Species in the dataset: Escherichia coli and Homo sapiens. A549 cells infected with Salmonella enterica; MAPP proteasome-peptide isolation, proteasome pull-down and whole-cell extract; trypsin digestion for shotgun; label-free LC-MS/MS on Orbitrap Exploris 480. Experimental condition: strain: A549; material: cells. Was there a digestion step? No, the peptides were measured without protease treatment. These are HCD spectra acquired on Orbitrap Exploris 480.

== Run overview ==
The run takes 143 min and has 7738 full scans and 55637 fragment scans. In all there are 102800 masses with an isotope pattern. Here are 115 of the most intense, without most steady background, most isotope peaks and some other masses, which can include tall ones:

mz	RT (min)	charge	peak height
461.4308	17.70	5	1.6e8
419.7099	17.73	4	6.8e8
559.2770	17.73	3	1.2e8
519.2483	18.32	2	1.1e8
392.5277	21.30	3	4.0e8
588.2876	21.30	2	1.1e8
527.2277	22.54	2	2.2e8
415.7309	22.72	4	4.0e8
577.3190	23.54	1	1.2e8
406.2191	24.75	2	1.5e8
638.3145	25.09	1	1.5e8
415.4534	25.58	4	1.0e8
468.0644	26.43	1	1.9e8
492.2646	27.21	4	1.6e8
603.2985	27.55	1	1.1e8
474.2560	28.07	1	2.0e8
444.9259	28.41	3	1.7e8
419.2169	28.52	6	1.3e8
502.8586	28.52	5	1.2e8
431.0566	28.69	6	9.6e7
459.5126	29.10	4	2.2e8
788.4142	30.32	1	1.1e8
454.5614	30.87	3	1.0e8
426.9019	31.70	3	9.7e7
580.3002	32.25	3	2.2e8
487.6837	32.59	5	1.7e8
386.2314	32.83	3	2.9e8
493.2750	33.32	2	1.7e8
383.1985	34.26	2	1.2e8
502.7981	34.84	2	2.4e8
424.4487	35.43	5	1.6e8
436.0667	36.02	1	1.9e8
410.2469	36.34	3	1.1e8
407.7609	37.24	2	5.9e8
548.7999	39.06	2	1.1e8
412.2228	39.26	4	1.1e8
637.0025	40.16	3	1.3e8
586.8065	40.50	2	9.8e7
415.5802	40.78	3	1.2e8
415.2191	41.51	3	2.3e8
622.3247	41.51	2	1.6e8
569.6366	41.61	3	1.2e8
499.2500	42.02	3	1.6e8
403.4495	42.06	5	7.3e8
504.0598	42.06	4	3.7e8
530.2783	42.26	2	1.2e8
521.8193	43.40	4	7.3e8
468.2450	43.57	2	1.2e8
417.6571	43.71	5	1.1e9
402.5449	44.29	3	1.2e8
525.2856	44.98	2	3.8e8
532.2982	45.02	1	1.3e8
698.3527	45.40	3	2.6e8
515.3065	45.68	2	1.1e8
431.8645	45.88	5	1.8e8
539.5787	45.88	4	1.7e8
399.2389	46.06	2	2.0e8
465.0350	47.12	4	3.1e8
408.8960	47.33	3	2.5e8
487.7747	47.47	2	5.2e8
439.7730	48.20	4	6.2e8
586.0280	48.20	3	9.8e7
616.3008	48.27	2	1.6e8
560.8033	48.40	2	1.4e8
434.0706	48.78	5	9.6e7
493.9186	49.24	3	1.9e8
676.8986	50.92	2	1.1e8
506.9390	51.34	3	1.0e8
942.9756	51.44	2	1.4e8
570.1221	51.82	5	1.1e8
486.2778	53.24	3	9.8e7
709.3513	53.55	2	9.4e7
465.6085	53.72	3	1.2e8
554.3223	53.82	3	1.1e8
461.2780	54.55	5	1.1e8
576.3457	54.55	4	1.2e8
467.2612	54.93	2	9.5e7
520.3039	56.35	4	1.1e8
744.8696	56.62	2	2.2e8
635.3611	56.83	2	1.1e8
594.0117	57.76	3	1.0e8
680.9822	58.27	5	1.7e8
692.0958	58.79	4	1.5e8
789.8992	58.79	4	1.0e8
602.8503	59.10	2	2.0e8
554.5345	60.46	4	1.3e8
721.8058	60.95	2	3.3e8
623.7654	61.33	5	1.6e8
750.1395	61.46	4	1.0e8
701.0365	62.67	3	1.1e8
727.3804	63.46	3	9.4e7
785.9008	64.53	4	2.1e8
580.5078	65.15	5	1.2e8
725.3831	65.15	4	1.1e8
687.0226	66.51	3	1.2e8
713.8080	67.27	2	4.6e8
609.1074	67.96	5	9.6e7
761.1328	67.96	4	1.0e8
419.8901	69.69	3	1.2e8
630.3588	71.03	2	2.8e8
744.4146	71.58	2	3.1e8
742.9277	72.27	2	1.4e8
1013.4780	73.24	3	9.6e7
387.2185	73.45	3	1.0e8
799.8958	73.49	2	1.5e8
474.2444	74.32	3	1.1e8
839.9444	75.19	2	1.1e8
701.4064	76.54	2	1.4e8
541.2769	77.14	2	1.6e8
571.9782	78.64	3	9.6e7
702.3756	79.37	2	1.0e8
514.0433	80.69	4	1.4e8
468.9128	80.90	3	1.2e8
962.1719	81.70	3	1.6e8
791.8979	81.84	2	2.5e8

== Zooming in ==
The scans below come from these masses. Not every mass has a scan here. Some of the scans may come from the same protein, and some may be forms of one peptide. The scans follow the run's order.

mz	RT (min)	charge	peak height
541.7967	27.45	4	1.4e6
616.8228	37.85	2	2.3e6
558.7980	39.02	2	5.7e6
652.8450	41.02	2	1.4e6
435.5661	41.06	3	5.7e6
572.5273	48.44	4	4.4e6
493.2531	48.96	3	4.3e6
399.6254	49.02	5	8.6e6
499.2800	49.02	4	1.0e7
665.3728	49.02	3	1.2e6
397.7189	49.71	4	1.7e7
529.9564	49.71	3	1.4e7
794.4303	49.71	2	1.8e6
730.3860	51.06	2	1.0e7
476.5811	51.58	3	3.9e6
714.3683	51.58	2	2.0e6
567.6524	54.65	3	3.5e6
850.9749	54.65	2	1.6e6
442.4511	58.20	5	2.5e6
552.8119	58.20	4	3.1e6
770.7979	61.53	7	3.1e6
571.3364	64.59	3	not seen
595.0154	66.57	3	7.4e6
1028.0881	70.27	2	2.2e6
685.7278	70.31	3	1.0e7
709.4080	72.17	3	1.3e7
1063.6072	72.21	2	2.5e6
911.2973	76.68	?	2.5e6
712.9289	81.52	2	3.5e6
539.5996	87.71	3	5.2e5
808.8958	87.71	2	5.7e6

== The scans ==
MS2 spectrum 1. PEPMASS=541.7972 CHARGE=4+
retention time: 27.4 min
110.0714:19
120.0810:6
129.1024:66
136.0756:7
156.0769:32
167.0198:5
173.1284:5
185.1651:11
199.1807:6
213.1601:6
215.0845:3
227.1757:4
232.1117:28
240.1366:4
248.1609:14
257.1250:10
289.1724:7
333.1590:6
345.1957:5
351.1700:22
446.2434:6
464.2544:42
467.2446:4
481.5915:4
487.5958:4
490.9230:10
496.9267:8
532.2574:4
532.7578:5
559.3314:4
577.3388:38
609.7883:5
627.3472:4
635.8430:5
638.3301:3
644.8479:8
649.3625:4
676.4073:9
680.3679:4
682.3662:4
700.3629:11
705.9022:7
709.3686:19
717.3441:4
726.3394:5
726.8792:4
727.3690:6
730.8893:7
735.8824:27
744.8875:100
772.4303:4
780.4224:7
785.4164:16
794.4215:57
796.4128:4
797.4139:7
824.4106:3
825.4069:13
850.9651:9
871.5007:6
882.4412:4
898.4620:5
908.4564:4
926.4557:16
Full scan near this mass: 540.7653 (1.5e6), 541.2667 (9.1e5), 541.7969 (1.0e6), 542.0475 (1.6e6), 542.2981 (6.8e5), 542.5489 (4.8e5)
Assigned peaks:
int VI-CO: 185.1651
int IL-CO: 199.1807
int VI: 213.1601
int IL: 227.1757
int CK: 232.1117
b2-H2O: 240.1366
y2: 248.1609
y5^2: 289.1724
y3-H2O: 333.1590
int LCK: 345.1957
y3: 351.1700
y4-H2O: 446.2434
y4: 464.2544
b13^3: 496.9267
y5-H2O: 559.3314
y5: 577.3388
b11-H2O^2: 635.8430
y12-H2O^2: 638.3301
b11^2: 644.8479
y6: 676.4073
b12-H2O^2: 700.3629
b12^2: 709.3686
b13-H2O^2: 735.8824
b13^2: 744.8875
b6: 772.4303
b14-H2O^2: 785.4164
b14^2: 794.4215
b15^2: 850.9651
b7: 871.5007
Top hit: EKTREKVKSSDEAVILCKT
Estimated confidence: high

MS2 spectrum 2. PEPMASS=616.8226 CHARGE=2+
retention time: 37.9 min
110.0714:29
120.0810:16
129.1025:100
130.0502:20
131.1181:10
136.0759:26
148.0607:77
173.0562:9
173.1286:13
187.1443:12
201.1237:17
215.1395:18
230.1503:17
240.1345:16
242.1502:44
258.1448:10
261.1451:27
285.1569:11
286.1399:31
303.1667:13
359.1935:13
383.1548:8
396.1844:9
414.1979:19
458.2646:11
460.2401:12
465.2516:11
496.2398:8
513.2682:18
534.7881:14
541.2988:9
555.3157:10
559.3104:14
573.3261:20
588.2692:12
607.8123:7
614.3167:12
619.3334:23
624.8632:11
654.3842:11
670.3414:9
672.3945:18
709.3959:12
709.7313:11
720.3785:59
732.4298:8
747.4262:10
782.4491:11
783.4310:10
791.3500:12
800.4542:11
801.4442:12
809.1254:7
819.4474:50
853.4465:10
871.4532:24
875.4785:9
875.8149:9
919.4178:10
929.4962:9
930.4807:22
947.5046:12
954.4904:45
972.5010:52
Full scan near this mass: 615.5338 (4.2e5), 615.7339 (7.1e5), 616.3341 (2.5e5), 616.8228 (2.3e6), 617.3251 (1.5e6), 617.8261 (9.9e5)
Assigned peaks:
y1-H2O: 130.0502
y1: 148.0607
b2: 173.0562
int VT-CO: 173.1286
int TI-CO: 187.1443
int VT: 201.1237
int TI: 215.1395
int TK: 230.1503
int LQ: 242.1502
a3: 258.1448
y2: 261.1451
b3: 286.1399
int TKE: 359.1935
b4-H2O: 396.1844
b4: 414.1979
int VTKE: 458.2646
int TKET: 460.2401
y8-H2O^2: 465.2516
b5-NH3: 496.2398
b5: 513.2682
b10-NH3^2: 534.7881
p-H2O^2: 607.8123
b6: 614.3167
y5: 619.3334
y6: 720.3785
y7-H2O: 801.4442
y7: 819.4474
b8-H2O: 853.4465
b8: 871.4532
y8-H2O: 929.4962
y8-NH3: 930.4807
y8: 947.5046
b9-H2O: 954.4904
b9: 972.5010
Top hit: GDLQVTKETIE
Estimated confidence: high

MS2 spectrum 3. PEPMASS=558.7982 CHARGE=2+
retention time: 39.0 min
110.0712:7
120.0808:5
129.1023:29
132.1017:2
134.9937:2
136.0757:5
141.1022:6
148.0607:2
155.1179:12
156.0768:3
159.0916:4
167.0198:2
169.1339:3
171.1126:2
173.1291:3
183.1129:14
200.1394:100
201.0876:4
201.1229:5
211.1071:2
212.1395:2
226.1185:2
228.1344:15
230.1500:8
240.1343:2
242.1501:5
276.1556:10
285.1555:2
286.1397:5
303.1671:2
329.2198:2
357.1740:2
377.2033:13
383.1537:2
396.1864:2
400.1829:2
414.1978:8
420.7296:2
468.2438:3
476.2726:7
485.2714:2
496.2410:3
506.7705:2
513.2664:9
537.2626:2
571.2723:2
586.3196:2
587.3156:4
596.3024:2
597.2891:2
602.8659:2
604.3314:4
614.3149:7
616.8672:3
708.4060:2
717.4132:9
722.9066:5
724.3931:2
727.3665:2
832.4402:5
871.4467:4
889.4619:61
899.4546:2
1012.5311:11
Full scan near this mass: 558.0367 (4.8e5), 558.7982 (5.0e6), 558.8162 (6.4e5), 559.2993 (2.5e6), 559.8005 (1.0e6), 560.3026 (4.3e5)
Assigned peaks:
y1: 148.0607
int IG: 171.1126
int VT-CO: 173.1291
int VT-H2O: 183.1129
a2: 200.1394
int VT: 201.1229
b2-NH3: 211.1071
int TK-H2O: 212.1395
b2: 228.1344
int TK: 230.1500
int LQ: 242.1501
y2: 276.1556
b3: 285.1555
int IGD: 286.1397
int VTK: 329.2198
int DLQ: 357.1740
y3: 377.2033
b4-NH3: 383.1537
b4: 400.1829
int GDLQ: 414.1978
y4: 476.2726
b9^2: 485.2714
b5-NH3: 496.2410
b5: 513.2664
y5-H2O: 586.3196
y5: 604.3314
y6: 717.4132
y7: 832.4402
y8-H2O: 871.4467
y8: 889.4619
Top hit: NIGDLQVTKE
Estimated confidence: high

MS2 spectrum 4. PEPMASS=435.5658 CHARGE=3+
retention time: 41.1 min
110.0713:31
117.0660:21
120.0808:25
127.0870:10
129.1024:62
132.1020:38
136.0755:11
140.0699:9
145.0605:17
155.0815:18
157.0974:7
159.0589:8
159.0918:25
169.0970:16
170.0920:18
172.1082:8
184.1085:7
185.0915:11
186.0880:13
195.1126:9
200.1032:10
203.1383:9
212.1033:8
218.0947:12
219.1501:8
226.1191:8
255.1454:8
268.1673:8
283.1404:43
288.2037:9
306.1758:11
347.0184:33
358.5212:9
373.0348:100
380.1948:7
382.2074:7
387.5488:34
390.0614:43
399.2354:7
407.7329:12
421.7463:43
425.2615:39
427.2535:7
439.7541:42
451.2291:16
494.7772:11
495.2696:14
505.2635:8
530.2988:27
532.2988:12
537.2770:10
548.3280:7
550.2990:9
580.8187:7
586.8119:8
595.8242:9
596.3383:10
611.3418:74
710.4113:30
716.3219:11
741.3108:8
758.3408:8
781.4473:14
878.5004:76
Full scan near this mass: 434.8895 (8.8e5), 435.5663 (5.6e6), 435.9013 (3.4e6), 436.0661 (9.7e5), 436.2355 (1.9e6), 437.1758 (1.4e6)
Assigned peaks:
H immonium: 110.0713
a2: 117.0660
y1: 132.1020
b2: 145.0605
W immonium: 159.0918
int GPG: 212.1033
int PAV: 268.1673
int PGQ: 283.1404
y2: 288.2037
y4^2: 306.1758
int PGQP: 380.1948
y10^3: 387.5488
y3: 425.2615
y7^2: 439.7541
int PGQPA: 451.2291
y8-NH3^2: 495.2696
y9^2: 532.2988
int PGQPAV: 550.2990
y10^2: 580.8187
y4: 611.3418
y5: 710.4113
y6: 781.4473
y7: 878.5004
Top hit: SGPGQPAVWHRL
Estimated confidence: high

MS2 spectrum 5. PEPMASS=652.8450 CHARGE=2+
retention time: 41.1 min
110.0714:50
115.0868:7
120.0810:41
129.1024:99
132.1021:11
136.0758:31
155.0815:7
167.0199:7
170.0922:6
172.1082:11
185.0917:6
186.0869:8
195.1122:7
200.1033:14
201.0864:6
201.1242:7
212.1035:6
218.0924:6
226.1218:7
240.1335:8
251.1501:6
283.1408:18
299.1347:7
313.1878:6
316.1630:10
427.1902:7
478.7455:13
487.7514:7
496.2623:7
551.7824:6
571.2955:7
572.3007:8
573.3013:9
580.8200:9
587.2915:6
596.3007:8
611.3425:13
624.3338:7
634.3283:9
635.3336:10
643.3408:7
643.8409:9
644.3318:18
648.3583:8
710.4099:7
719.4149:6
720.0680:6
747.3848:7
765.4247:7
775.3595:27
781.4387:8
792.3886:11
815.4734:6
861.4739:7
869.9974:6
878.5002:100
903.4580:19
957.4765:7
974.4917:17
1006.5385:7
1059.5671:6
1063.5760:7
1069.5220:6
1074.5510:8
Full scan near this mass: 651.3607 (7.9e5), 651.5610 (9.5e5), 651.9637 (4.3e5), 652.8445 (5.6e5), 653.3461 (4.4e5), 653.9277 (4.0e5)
The same neutral mass as scan 4, in a different charge state and at about the same time. The peaks in common include scan 4's y1, y4, y5, y6, y7 and y10^2.
Assigned peaks:
H immonium: 110.0714
y1: 132.1021
int GPG: 212.1035
int PGQ: 283.1408
b4: 299.1347
b5: 427.1902
y10-NH3^2: 572.3007
y10^2: 580.8200
b11^2: 587.2915
y4: 611.3425
p-H2O^2: 643.8409
p-NH3^2: 644.3318
y5: 710.4099
y6: 781.4387
y7-NH3: 861.4739
y7: 878.5002
y9: 1063.5760
Top hit: SGPGQPAVWHRL
Estimated confidence: high

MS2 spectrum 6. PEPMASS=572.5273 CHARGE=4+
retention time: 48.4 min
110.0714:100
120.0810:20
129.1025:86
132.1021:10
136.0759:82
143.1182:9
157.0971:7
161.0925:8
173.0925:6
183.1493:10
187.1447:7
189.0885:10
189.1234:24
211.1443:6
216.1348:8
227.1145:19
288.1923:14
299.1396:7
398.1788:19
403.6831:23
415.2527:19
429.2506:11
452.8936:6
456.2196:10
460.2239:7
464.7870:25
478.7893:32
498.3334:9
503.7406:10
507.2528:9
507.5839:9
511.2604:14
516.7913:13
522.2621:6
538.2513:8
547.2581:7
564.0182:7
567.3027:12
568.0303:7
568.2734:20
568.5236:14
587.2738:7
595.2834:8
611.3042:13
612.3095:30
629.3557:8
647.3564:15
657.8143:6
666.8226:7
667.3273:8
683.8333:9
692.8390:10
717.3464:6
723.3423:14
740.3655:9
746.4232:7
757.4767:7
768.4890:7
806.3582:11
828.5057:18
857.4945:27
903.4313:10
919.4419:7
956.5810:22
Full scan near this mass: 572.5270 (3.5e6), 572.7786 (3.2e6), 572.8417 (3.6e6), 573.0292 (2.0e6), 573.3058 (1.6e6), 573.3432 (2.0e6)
Assigned peaks:
H immonium: 110.0714
F immonium: 120.0810
Y immonium: 136.0759
int SK: 216.1348
y2: 227.1145
y4: 398.1788
b6^2: 403.6831
b7^2: 460.2239
b8^2: 503.7406
y5: 511.2604
b9-H2O^2: 538.2513
b9^2: 547.2581
p-H2O^4: 568.0303
p-NH3^4: 568.2734
p-NH3^4+i: 568.5236
y6-NH3: 595.2834
b10^2: 611.3042
y6: 612.3095
b11-H2O^2: 683.8333
b11^2: 692.8390
y18^3: 717.3464
y7-NH3: 723.3423
y7: 740.3655
b6: 806.3582
y8: 903.4313
b7: 919.4419
Top hit: HSRFYDLSSKYYQTIGNHA
Estimated confidence: high
Likely co-fragmented peptide: STKAKMPIVGL [z=2] - y1 132.1021, b2 189.0885, y2 189.1234, y3 288.1923, b6 647.3564, y8 828.5057, b8 857.4945

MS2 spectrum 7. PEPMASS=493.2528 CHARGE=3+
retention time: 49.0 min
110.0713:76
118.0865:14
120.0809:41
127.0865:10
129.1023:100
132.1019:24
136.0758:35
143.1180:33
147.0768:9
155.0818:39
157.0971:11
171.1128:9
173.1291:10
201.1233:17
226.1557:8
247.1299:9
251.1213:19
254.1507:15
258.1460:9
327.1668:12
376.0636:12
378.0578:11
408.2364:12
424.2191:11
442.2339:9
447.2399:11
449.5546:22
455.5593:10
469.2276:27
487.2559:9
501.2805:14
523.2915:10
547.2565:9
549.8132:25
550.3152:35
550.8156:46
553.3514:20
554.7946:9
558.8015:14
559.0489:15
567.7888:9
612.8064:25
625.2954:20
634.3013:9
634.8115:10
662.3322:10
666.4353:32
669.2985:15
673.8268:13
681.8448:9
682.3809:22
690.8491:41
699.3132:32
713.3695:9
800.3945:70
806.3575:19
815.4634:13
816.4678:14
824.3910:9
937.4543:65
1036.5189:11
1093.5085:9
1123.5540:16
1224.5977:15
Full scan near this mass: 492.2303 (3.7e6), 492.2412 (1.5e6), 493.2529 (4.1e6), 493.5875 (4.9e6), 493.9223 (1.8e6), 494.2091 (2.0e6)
Assigned peaks:
H immonium: 110.0713
F immonium: 120.0809
a2: 127.0865
int GV-CO: 129.1023
y1: 132.1019
Y immonium: 136.0758
b2: 155.0818
int GV: 157.0971
int VT-CO: 173.1291
int VT: 201.1233
a3: 226.1557
y2: 247.1299
b3: 254.1507
int GVT: 258.1460
b5-H2O: 424.2191
b5: 442.2339
y7^2: 469.2276
p-H2O^3: 487.2559
b6-H2O: 523.2915
y10^2: 612.8064
y11^2: 662.3322
b12^2: 673.8268
y12-H2O^2: 681.8448
y12^2: 690.8491
y5: 713.3695
y6: 800.3945
y7: 937.4543
y8: 1036.5189
y9: 1123.5540
y10: 1224.5977
Top hit: PGVTSVHSRFYDL
Estimated confidence: high

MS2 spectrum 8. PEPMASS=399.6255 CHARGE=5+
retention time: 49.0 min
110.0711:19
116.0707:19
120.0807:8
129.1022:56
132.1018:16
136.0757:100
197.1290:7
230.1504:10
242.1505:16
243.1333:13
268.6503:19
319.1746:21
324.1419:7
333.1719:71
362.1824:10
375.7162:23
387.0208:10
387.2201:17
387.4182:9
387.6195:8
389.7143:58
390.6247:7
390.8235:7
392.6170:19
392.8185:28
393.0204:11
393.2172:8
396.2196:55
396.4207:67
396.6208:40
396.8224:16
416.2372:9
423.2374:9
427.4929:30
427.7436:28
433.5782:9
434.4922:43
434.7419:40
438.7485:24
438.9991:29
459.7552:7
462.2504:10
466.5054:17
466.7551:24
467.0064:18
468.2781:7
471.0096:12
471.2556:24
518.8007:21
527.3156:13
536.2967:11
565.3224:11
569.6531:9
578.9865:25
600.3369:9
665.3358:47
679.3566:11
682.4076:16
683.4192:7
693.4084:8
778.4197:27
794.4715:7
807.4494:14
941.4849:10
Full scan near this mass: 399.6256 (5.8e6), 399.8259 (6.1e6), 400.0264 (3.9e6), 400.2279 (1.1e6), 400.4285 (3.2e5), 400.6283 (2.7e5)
Assigned peaks:
H immonium: 110.0711
y1: 132.1018
Y immonium: 136.0757
int TK: 230.1504
y2-H2O: 242.1505
y2-NH3: 243.1333
b4^2: 268.6503
b5^2: 333.1719
b6^2: 389.7143
p-NH3^5: 396.2196
p-NH3^5+i: 396.4207
p-NH3^5+2i: 396.6208
p-NH3^5+3i: 396.8224
b10^3: 433.5782
y7-NH3^2: 468.2781
y8-NH3^2: 518.8007
y8^2: 527.3156
b4: 536.2967
int KLWH: 565.3224
b13^3: 578.9865
y9-NH3^2: 600.3369
b5: 665.3358
y5-NH3: 679.3566
b6: 778.4197
y6-NH3: 807.4494
b7: 941.4849
Top hit: HRLEELYTKKLWHQL
Estimated confidence: high

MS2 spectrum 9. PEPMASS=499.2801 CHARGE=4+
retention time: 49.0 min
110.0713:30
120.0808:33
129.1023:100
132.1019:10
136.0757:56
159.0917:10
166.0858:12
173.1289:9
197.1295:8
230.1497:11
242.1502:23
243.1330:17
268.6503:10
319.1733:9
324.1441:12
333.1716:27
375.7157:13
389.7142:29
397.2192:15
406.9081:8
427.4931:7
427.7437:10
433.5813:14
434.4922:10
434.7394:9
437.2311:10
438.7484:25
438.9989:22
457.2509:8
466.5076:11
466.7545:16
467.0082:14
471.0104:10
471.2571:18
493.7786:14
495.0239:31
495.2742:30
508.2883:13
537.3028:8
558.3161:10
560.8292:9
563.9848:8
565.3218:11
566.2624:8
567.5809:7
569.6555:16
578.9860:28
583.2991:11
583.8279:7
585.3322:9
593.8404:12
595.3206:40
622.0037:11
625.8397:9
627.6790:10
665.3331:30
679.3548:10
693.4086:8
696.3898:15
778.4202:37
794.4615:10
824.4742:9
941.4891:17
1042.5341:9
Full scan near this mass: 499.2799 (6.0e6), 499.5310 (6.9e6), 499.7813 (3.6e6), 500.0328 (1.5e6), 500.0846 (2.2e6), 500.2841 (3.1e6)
The same neutral mass as scan 8, at another charge and at about the same time. Shared peaks include that scan's b5, b5^2, b6, b6^2, b7, b10^3, b13^3 and y1.
Assigned peaks:
H immonium: 110.0713
y1: 132.1019
Y immonium: 136.0757
W immonium: 159.0917
y2-H2O: 242.1502
y2-NH3: 243.1330
b4^2: 268.6503
b5^2: 333.1716
b6^2: 389.7142
y3: 397.2192
b10^3: 433.5813
int LWH: 437.2311
p-NH3^4: 495.0239
p-NH3^4+i: 495.2742
int KLWH: 565.3218
b13^3: 578.9860
y4: 583.2991
b5: 665.3331
y5-NH3: 679.3548
b6: 778.4202
y6: 824.4742
b7: 941.4891
b8: 1042.5341
Top hit: HRLEELYTKKLWHQL
Estimated confidence: high

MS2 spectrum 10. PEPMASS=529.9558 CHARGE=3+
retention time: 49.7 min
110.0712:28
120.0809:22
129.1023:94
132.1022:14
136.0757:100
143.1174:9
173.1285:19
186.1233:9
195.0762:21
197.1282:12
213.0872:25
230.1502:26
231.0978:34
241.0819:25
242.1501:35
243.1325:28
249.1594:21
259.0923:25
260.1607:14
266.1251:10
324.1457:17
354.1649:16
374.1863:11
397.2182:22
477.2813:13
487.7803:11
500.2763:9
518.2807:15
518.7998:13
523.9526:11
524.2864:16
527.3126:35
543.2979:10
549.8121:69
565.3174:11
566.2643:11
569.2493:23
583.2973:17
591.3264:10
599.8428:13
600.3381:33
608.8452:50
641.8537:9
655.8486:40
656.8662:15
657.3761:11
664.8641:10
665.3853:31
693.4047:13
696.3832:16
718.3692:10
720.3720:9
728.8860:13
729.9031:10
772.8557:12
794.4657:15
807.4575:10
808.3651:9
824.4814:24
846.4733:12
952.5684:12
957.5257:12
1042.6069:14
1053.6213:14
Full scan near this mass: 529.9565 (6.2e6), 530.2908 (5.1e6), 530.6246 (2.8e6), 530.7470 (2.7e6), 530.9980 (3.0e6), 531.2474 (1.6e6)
Relative to scan 8, the neutral mass is about 406.25 Da lighter. Shared peaks include that scan's y1 and y8^2. Shifted by that mass: that scan's b5 to 259.0923 (b2 here).
Assigned peaks:
H immonium: 110.0712
y1: 132.1022
Y immonium: 136.0757
int TK: 230.1502
a2: 231.0978
b2-H2O: 241.0819
y2-H2O: 242.1501
y2-NH3: 243.1325
b2: 259.0923
y2: 260.1607
int HQ: 266.1251
int WH: 324.1457
b3-H2O: 354.1649
b6-NH3^2: 374.1863
y3: 397.2182
y8-NH3^2: 518.7998
p-H2O^3: 523.9526
p-NH3^3: 524.2864
y8^2: 527.3126
y4-NH3: 566.2643
y4: 583.2973
y9-H2O^2: 599.8428
y9-NH3^2: 600.3381
y9^2: 608.8452
b10-H2O^2: 655.8486
y10-NH3^2: 656.8662
b10^2: 664.8641
y10^2: 665.3853
y5: 696.3832
b11-NH3^2: 720.3720
b11^2: 728.8860
y11^2: 729.9031
y6-NH3: 807.4575
y6: 824.4814
y7: 952.5684
y8: 1053.6213
Top hit: EELYTKKLWHQL
Estimated confidence: high

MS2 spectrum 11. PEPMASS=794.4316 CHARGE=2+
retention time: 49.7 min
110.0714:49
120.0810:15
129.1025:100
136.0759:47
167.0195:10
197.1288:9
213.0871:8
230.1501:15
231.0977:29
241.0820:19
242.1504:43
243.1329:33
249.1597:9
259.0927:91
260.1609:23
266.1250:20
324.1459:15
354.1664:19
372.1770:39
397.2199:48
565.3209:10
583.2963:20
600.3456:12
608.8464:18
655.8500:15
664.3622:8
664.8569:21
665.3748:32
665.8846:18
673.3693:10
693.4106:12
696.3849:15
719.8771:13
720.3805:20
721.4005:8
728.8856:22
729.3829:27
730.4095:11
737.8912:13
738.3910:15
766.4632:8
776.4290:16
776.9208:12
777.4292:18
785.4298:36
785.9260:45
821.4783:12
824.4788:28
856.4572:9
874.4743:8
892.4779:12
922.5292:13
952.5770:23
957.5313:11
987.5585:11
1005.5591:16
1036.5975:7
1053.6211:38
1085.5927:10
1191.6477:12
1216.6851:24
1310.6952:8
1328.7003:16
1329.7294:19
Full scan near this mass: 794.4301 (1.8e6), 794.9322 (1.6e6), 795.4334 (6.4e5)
Same neutral mass as scan 10, at another charge and at about the same time. Shared peaks include that scan's y2, y3, y4, y5, y6, y7, y8 and y9^2.
Assigned peaks:
H immonium: 110.0714
Y immonium: 136.0759
int TK: 230.1501
a2: 231.0977
b2-H2O: 241.0820
y2-H2O: 242.1504
y2-NH3: 243.1329
b2: 259.0927
y2: 260.1609
int HQ: 266.1250
int WH: 324.1459
b3-H2O: 354.1664
b3: 372.1770
y3: 397.2199
int KLWH: 565.3209
y4: 583.2963
y9^2: 608.8464
b10-H2O^2: 655.8500
b10^2: 664.8569
y5: 696.3849
b11-H2O^2: 719.8771
b11-H2O^2+i: 720.3805
y11-NH3^2: 721.4005
b11^2: 728.8856
b11^2+i: 729.3829
p-H2O^2: 785.4298
p-H2O^2+i: 785.9260
y6: 824.4788
b7-H2O: 874.4743
b7: 892.4779
y7: 952.5770
b8-H2O: 987.5585
b8: 1005.5591
y8-NH3: 1036.5975
y8: 1053.6211
b9: 1191.6477
y9: 1216.6851
b10-H2O: 1310.6952
b10: 1328.7003
Top hit: EELYTKKLWHQL
Estimated confidence: high

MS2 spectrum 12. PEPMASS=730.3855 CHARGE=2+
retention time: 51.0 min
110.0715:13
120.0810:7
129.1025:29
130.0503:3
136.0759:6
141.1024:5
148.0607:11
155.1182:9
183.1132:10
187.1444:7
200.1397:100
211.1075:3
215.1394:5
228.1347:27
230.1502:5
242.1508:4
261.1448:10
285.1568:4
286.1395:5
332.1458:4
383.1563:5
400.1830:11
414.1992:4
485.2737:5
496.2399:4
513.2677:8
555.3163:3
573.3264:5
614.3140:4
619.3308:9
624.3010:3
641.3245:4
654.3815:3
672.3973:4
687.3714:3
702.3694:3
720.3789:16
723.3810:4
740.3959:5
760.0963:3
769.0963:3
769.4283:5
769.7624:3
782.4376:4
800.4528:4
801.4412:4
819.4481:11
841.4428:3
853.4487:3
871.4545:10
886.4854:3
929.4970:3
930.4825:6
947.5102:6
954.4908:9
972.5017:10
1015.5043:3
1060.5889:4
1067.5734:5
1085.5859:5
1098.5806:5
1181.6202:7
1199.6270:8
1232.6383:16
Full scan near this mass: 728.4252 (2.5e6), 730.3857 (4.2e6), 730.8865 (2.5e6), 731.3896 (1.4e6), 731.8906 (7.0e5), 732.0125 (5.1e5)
Compared with scan 2, this peptide measures about 227.13 Da heavier. The peaks in common include that scan's y1, y2, y5, y6, y7 and y8. Shifted by that mass: scan 2's b2 to 400.1830 (b4 here), b3 to 513.2677 (b5 here), b4 to 641.3245 (b6 here), b5 to 740.3959 (b7 here), b6 to 841.4428 (b8 here).
Assigned peaks:
y1-H2O: 130.0503
y1: 148.0607
int TI-CO: 187.1444
a2: 200.1397
b2-NH3: 211.1075
int TI: 215.1394
b2: 228.1347
int TK: 230.1502
int LQ: 242.1508
y2: 261.1448
b3: 285.1568
int IGD: 286.1395
b4-NH3: 383.1563
b4: 400.1830
int GDLQ: 414.1992
b9^2: 485.2737
b5-NH3: 496.2399
b5: 513.2677
y5: 619.3308
b6-NH3: 624.3010
b6: 641.3245
y6-H2O: 702.3694
y6: 720.3789
b7: 740.3959
y7-H2O: 801.4412
y7: 819.4481
b8: 841.4428
y8-H2O: 929.4970
y8-NH3: 930.4825
y8: 947.5102
y9: 1060.5889
b10: 1098.5806
b11-H2O: 1181.6202
b11: 1199.6270
y11: 1232.6383
Top hit: NIGDLQVTKETIE
Estimated confidence: high

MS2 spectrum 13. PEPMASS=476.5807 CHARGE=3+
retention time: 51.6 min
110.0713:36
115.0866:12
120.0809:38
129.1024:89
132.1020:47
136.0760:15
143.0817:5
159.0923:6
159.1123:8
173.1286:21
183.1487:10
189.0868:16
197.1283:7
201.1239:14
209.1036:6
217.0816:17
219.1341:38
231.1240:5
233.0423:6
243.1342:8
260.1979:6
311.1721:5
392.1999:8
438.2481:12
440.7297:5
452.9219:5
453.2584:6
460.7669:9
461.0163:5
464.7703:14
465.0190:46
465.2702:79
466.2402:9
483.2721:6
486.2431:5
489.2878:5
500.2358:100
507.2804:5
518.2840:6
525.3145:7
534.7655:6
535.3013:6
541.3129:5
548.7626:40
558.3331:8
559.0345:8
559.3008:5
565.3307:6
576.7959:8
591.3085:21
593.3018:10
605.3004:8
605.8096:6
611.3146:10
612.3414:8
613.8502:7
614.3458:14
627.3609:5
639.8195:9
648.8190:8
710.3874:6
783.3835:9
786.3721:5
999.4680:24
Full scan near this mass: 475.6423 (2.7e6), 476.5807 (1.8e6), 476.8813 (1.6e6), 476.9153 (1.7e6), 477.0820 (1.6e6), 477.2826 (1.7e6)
Assigned peaks:
H immonium: 110.0713
F immonium: 120.0809
y1: 132.1020
a2: 189.0868
y2-H2O: 201.1239
b2: 217.0816
y2: 219.1341
int VNP: 311.1721
b8^2: 500.2358
int HRVN: 507.2804
b9^2: 548.7626
b10^2: 605.3004
b11-H2O^2: 639.8195
b11^2: 648.8190
b8: 999.4680
Top hit: SEFEHRVNPLSL
Estimated confidence: fairly high

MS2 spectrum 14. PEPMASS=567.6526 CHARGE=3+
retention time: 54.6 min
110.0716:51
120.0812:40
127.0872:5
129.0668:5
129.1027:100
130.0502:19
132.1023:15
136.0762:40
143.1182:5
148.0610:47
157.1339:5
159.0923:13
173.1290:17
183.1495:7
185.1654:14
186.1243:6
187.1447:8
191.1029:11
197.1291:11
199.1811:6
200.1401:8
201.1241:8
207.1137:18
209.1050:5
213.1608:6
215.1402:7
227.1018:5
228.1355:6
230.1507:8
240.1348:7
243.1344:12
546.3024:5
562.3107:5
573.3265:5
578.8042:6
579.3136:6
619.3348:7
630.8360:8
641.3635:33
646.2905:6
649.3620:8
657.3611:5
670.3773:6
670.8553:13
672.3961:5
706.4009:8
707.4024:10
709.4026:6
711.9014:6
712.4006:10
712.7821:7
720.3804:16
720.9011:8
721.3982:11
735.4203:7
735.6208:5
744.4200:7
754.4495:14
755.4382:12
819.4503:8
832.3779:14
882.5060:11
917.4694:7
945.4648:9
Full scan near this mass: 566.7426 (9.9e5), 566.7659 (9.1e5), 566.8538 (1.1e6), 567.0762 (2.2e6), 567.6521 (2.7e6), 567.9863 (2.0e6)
Relative to scan 12, this peptide measures about 241.18 Da heavier. Shared peaks include scan 12's y1, y5, y6 and y7. Moved by the same mass: that scan's b4 to 641.3635 (b6 here), b5 to 754.4495 (b7 here), b6 to 882.5060 (b8 here).
Assigned peaks:
y1-H2O: 130.0502
y1: 148.0610
y2-H2O: 243.1344
y10-H2O^2: 579.3136
y5: 619.3348
b6: 641.3635
b12^2: 670.3773
b13-H2O^2: 711.9014
b13-NH3^2: 712.4006
y6: 720.3804
b13^2: 720.9011
b13^2+i: 721.3982
b7: 754.4495
y7: 819.4503
b8: 882.5060
Top hit: KLNIGDLQVTKETIE
Estimated confidence: high

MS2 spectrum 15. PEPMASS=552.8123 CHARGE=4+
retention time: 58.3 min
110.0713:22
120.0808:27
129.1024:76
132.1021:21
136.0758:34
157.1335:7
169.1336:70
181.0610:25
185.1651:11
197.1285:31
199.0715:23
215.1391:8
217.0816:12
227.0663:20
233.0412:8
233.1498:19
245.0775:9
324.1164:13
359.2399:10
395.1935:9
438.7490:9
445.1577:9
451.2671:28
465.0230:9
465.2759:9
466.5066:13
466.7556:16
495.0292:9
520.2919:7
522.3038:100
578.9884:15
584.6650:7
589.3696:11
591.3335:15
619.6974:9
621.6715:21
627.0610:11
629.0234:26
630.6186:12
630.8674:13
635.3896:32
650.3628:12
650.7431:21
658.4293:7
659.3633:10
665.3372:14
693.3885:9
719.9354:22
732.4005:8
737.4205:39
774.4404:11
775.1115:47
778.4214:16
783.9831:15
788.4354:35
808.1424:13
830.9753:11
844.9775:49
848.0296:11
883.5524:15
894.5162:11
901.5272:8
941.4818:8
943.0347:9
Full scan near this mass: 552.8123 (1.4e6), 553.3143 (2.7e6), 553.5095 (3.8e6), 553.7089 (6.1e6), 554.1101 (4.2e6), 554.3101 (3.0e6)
Relative to scan 9, this peptide measures about 214.13 Da heavier. The peaks in common include that scan's b5, b6, b7, b13^3 and y1.
Assigned peaks:
H immonium: 110.0713
y1: 132.1021
Y immonium: 136.0758
y2-H2O: 215.1391
y2: 233.1498
b13^3: 578.9884
b14^3: 621.6715
b15^3: 659.3633
b5: 665.3372
b6: 778.4214
b7: 941.4818
Top hit: HRLEELYTKKLWHQLTL
Estimated confidence: fairly high

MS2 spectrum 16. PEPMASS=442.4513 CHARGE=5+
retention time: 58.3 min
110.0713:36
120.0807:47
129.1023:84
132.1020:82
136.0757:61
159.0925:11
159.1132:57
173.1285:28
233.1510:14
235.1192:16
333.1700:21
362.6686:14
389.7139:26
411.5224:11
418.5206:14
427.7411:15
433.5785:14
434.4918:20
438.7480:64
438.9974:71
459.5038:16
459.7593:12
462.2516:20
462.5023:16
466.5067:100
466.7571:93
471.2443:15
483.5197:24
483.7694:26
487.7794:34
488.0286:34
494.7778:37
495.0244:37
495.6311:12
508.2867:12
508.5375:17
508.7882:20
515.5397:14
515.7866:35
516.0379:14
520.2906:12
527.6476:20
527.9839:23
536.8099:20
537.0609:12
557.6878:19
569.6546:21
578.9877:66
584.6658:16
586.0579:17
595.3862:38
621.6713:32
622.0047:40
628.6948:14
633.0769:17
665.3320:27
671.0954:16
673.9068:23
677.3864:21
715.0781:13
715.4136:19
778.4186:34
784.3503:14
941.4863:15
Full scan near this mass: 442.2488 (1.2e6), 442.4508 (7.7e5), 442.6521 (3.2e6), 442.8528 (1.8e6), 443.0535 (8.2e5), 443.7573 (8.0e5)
Same neutral mass as scan 15, at another charge and at about the same time. Recurring here: scan 15's b5, b6, b7, b13^3, b14^3, y1 and y2.
Assigned peaks:
H immonium: 110.0713
y1: 132.1020
Y immonium: 136.0757
W immonium: 159.0925
y2: 233.1510
b5^2: 333.1700
b6^2: 389.7139
b10^3: 433.5785
b7^2: 471.2443
b13^3: 578.9877
b14^3: 621.6713
b14^3+i: 622.0047
b5: 665.3320
b6: 778.4186
b7: 941.4863
Top hit: HRLEELYTKKLWHQLTL
Estimated confidence: high

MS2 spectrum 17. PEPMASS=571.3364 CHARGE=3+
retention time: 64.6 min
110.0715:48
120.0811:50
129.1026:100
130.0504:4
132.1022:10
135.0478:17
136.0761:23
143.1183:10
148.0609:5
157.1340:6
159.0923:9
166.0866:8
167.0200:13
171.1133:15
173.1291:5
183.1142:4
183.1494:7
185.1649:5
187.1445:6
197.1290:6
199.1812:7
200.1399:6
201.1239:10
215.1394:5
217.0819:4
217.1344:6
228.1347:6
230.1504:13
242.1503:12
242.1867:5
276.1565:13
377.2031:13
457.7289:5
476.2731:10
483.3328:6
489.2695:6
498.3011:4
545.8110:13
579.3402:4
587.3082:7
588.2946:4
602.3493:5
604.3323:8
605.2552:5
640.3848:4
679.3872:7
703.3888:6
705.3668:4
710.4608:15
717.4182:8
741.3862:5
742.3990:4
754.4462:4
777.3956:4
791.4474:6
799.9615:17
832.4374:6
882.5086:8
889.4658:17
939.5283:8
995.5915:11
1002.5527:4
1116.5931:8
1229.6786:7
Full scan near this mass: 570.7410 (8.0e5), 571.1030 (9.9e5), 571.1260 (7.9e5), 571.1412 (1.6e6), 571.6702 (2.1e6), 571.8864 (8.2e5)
Relative to scan 3, the neutral mass is about 595.41 Da heavier. The peaks in common include scan 3's y1, y2, y3, y4, y5, y6, y7 and y8. Shifted by that mass: scan 3's b4 to 995.5915 (b10 here).
Assigned peaks:
y1-H2O: 130.0504
a2: 143.1183
y1: 148.0609
b2: 171.1133
b3: 242.1503
y2: 276.1565
y3: 377.2031
y4: 476.2731
b5: 483.3328
b10^2: 498.3011
y5-NH3: 587.3082
y5: 604.3323
y12^2: 679.3872
b7: 710.4608
y6: 717.4182
y15-NH3^2: 791.4474
y15^2: 799.9615
y7: 832.4374
y8: 889.4658
b10: 995.5915
y9: 1002.5527
y10: 1116.5931
y11: 1229.6786
Top hit: IGALKLNIGDLQVTKE
Estimated confidence: high

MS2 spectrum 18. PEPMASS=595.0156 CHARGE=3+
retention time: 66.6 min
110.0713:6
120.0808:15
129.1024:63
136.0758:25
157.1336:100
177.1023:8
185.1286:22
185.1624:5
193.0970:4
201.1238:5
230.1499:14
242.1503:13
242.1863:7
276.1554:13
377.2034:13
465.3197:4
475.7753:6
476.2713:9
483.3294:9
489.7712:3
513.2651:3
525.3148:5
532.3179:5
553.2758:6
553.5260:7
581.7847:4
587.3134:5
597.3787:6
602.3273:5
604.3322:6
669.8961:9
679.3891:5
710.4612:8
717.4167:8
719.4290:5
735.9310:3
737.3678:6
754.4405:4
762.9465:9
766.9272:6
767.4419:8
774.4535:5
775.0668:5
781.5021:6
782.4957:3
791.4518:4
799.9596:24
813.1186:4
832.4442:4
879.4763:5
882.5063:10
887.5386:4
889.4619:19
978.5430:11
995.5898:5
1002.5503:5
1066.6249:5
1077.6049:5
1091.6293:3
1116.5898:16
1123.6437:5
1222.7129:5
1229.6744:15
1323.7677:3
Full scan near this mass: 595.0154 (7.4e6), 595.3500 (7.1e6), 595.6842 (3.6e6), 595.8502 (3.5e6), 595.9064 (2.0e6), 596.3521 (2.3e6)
Compared with scan 17, the neutral mass is about 71.04 Da heavier. Recurring here: that scan's y6, y7, y8, y9, y10, y11, y12^2 and y15^2. Moved by the same mass: scan 17's b2 to 242.1503 (b3 here), b10 to 1066.6249 (b11 here).
Assigned peaks:
a2: 157.1336
b2: 185.1286
int VT: 201.1238
int TK: 230.1499
b3: 242.1503
int LK: 242.1863
y2: 276.1554
y3: 377.2034
y4: 476.2713
y5: 604.3322
y12^2: 679.3891
y6: 717.4167
y13^2: 735.9310
b15^2: 754.4405
y15-NH3^2: 791.4518
y15^2: 799.9596
y7: 832.4442
y8: 889.4619
y9: 1002.5503
b11: 1066.6249
y10: 1116.5898
y11: 1229.6744
Top hit: AIGALKLNIGDLQVTKE
Estimated confidence: high

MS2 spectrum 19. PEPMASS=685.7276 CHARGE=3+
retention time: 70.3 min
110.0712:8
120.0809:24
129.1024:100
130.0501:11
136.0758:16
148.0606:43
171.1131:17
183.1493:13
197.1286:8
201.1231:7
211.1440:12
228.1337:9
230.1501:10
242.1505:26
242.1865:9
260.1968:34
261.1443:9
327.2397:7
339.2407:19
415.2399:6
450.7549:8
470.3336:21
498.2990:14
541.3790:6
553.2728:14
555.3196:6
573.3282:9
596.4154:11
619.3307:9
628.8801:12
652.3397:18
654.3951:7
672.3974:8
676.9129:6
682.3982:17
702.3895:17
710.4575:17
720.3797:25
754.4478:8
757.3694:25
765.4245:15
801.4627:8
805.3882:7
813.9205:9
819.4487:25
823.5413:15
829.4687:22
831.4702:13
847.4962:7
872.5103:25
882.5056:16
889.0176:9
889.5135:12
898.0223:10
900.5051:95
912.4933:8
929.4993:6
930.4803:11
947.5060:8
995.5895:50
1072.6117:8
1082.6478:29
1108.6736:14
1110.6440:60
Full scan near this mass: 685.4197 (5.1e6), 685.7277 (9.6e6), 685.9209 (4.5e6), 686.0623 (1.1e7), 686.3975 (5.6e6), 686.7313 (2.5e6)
Against scan 17, this peptide measures about 343.17 Da heavier. The peaks in common include scan 17's b2, b3, b7, b10, b10^2 and y1. Moved by the same mass: that scan's y2 to 619.3307 (y5 here), y3 to 720.3797 (y6 here), y4 to 819.4487 (y7 here), y5 to 947.5060 (y8 here).
Assigned peaks:
y1-H2O: 130.0501
y1: 148.0606
b2: 171.1131
b3: 242.1505
y2: 261.1443
b10^2: 498.2990
b6: 596.4154
y5: 619.3307
b7: 710.4575
y6: 720.3797
y7: 819.4487
b8: 823.5413
b16^2: 847.4962
b17-H2O^2: 889.0176
b17-NH3^2: 889.5135
b17^2: 898.0223
y8-H2O: 929.4993
y8-NH3: 930.4803
y8: 947.5060
b10: 995.5895
b11: 1108.6736
Top hit: IGALKLNIGDLQVTKETIE
Estimated confidence: high

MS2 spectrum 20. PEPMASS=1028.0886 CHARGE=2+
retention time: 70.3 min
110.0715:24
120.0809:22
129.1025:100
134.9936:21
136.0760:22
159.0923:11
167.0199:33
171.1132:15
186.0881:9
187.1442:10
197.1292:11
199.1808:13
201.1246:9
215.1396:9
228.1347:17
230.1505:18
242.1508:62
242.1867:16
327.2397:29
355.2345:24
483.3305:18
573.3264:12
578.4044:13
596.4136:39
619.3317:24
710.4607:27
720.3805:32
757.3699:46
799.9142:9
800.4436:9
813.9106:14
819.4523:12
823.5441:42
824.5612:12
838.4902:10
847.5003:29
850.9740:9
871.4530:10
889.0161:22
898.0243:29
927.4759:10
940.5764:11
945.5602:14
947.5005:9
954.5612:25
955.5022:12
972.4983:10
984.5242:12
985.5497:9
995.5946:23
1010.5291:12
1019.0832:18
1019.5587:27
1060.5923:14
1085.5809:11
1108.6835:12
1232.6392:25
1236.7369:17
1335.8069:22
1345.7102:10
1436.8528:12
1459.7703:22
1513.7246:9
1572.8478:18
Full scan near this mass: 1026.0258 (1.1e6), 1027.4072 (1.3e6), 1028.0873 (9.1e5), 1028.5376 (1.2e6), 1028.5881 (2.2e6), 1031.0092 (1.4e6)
The same neutral mass as scan 19, at another charge and at about the same time. Recurring here: that scan's b10, b11, b16^2, b17^2, y5, y6, y7 and y8.
Assigned peaks:
b2: 171.1132
int TI-CO: 187.1442
int TI-H2O: 197.1292
int VT: 201.1246
int TI: 215.1396
int LN: 228.1347
int TK: 230.1505
b3: 242.1508
int LK: 242.1867
a4: 327.2397
b4: 355.2345
b5: 483.3305
b6-H2O: 578.4044
b6: 596.4136
y5: 619.3317
b7: 710.4607
y6: 720.3805
y7: 819.4523
b8: 823.5441
b16-H2O^2: 838.4902
b16^2: 847.5003
y15^2: 850.9740
b17-H2O^2: 889.0161
b17^2: 898.0243
b18-H2O^2: 945.5602
y8: 947.5005
b18^2: 954.5612
b10: 995.5946
p-H2O^2: 1019.0832
y9: 1060.5923
b11: 1108.6835
y11: 1232.6392
b12: 1236.7369
b13: 1335.8069
y12: 1345.7102
b14: 1436.8528
y13: 1459.7703
y14: 1572.8478
Top hit: IGALKLNIGDLQVTKETIE
Estimated confidence: high

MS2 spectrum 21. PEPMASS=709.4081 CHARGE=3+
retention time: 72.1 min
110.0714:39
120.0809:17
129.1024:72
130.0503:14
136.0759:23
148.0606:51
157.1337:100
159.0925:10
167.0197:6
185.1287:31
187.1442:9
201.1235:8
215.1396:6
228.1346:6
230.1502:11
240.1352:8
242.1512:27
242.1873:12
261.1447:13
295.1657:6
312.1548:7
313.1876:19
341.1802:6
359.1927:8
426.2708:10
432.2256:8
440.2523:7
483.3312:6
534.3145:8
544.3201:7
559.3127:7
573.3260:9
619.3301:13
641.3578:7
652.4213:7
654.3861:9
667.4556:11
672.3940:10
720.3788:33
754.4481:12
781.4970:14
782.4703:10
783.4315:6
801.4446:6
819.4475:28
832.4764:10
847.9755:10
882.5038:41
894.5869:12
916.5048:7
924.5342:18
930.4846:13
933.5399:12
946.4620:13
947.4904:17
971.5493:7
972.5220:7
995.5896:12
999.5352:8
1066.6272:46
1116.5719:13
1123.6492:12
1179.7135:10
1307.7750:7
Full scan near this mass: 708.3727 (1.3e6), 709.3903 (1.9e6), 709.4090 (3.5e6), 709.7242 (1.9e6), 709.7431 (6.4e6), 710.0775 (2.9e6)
Compared with scan 20, this peptide measures about 71.04 Da heavier. The peaks in common include that scan's y5, y6 and y7. Moved by the same mass: that scan's b2 to 242.1512 (b3 here), b3 to 313.1876 (b4 here), b4 to 426.2708 (b5 here), b6 to 667.4556 (b7 here), b7 to 781.4970 (b8 here).
Assigned peaks:
y1-H2O: 130.0503
y1: 148.0606
a2: 157.1337
b2: 185.1287
int TI-CO: 187.1442
int VT: 201.1235
int TI: 215.1396
int LN: 228.1346
int TK: 230.1502
b3: 242.1512
int LK: 242.1873
y2: 261.1447
b4: 313.1876
int TKE: 359.1927
b5: 426.2708
y5: 619.3301
b13^2: 654.3861
b7: 667.4556
y6: 720.3788
b15^2: 754.4481
b8: 781.4970
y7: 819.4475
b9: 894.5869
b18-H2O^2: 924.5342
y8-NH3: 930.4846
b18^2: 933.5399
y18^2: 971.5493
b11: 1066.6272
b12: 1179.7135
b13: 1307.7750
Top hit: AIGALKLNIGDLQVTKETIE
Estimated confidence: high
Likely co-fragmented peptide: KPDVVITEKGISDLAQHYL [z=3] - y2 295.1657, b3 341.1802, y3 432.2256, b4 440.2523, y8 946.4620, y10 1116.5719

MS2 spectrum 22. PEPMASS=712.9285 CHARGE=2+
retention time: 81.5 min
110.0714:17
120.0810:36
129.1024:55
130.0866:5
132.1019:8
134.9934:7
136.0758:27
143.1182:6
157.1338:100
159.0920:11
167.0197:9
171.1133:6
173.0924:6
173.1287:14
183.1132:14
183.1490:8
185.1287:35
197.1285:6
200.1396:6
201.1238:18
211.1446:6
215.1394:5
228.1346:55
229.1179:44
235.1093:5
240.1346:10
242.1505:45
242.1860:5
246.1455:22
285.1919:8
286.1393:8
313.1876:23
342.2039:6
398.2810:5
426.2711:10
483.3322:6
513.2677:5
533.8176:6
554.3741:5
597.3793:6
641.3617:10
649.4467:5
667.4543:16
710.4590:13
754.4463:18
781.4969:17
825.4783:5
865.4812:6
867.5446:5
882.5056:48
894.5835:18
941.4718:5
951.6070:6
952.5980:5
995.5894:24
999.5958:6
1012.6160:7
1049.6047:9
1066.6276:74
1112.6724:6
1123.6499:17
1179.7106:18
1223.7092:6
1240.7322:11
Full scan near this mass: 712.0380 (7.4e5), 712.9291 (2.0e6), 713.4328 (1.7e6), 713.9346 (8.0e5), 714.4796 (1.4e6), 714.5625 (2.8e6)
Against scan 18, the neutral mass is about 358.18 Da lighter. The peaks in common include that scan's b2, b3 and b11. Moved by the same mass: that scan's y5 to 246.1455 (y2 here).
Assigned peaks:
int IG-CO: 143.1182
a2: 157.1338
int IG: 171.1133
b2: 185.1287
y2-H2O: 228.1346
y2-NH3: 229.1179
b3: 242.1505
int LK: 242.1860
y2: 246.1455
a4: 285.1919
int IGD: 286.1393
b4: 313.1876
y3-NH3: 342.2039
b5: 426.2711
y5-H2O: 513.2677
b11^2: 533.8176
b6: 554.3741
b7-H2O: 649.4467
b7: 667.4543
b8: 781.4969
b9: 894.5835
b10: 951.6070
y9: 999.5958
b11-NH3: 1049.6047
b11: 1066.6276
y10: 1112.6724
b12: 1179.7106
y12-NH3: 1223.7092
y12: 1240.7322
Top hit: AIGALKLNIGDLQV
Estimated confidence: high

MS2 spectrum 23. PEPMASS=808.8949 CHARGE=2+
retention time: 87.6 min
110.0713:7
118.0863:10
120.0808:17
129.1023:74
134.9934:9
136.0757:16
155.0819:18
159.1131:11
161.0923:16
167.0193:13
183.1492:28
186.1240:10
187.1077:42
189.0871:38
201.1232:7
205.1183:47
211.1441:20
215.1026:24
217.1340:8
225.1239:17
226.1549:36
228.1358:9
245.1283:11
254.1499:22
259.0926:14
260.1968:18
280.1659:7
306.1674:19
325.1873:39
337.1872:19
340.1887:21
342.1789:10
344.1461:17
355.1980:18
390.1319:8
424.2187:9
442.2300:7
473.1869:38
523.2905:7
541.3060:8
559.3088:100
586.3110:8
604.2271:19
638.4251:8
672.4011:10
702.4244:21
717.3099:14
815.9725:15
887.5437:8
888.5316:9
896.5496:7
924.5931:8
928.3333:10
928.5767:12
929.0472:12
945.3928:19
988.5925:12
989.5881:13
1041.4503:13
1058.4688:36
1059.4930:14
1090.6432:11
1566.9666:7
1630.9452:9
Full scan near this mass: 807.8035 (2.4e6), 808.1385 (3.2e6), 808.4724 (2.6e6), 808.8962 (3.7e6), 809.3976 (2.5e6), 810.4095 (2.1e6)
Assigned peaks:
y1: 118.0863
a2: 187.1077
y2: 205.1183
b2: 215.1026
int PGV: 254.1499
y3: 306.1674
int NLP: 325.1873
int LNN: 342.1789
b3: 344.1461
int PGVT: 355.1980
int EEM: 390.1319
int PGVTS: 442.2300
b4: 473.1869
y6-H2O: 541.3060
y6: 559.3088
b5: 604.2271
y7: 672.4011
b6: 717.3099
b8: 945.3928
b9-NH3: 1041.4503
b9: 1058.4688
Top hit: DVEEMLNNLPGVTSV
Estimated confidence: high

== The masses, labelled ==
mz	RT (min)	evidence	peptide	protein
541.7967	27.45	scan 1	EKTREKVKSSDEAVILCKT	PSMD13
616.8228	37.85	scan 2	GDLQVTKETIE	PSMD13
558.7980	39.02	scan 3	NIGDLQVTKE	PSMD13
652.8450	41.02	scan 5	SGPGQPAVWHRL	PSMD13
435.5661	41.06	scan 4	SGPGQPAVWHRL	PSMD13
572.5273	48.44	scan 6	HSRFYDLSSKYYQTIGNHA	PSMD13
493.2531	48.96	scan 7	PGVTSVHSRFYDL	PSMD13
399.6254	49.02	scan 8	HRLEELYTKKLWHQL	PSMD13
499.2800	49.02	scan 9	HRLEELYTKKLWHQL	PSMD13
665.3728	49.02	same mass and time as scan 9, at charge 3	HRLEELYTKKLWHQL	PSMD13
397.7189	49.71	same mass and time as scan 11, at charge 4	EELYTKKLWHQL	PSMD13
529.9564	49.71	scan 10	EELYTKKLWHQL	PSMD13
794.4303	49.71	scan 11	EELYTKKLWHQL	PSMD13
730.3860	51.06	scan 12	NIGDLQVTKETIE	PSMD13
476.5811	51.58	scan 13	SEFEHRVNPLSL	PSMD13
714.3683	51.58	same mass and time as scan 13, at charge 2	SEFEHRVNPLSL	PSMD13
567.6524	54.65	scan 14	KLNIGDLQVTKETIE	PSMD13
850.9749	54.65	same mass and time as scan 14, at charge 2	KLNIGDLQVTKETIE	PSMD13
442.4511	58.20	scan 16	HRLEELYTKKLWHQLTL	PSMD13
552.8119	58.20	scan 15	HRLEELYTKKLWHQLTL	PSMD13
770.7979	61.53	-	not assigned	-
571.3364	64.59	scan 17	IGALKLNIGDLQVTKE	PSMD13
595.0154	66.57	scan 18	AIGALKLNIGDLQVTKE	PSMD13
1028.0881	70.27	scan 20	IGALKLNIGDLQVTKETIE	PSMD13
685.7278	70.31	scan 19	IGALKLNIGDLQVTKETIE	PSMD13
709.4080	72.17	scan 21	AIGALKLNIGDLQVTKETIE	PSMD13
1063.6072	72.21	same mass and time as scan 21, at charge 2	AIGALKLNIGDLQVTKETIE	PSMD13
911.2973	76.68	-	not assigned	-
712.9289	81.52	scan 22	AIGALKLNIGDLQV	PSMD13
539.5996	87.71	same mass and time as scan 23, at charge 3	DVEEMLNNLPGVTSV	PSMD13
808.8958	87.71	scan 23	DVEEMLNNLPGVTSV	PSMD13

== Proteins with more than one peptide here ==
- Scans 1, 2, 3, 4, 5, 6, 7, 8, 9, 10, 11, 12, 13, 14, 15, 16, 17, 18, 19, 20, 21, 22 and 23: 18 peptides of 26S proteasome non-ATPase regulatory subunit 13 (PSMD13, Q9UNM6). These scans cover residues 14-39, 65-76 and 98-170 of its 376 residues.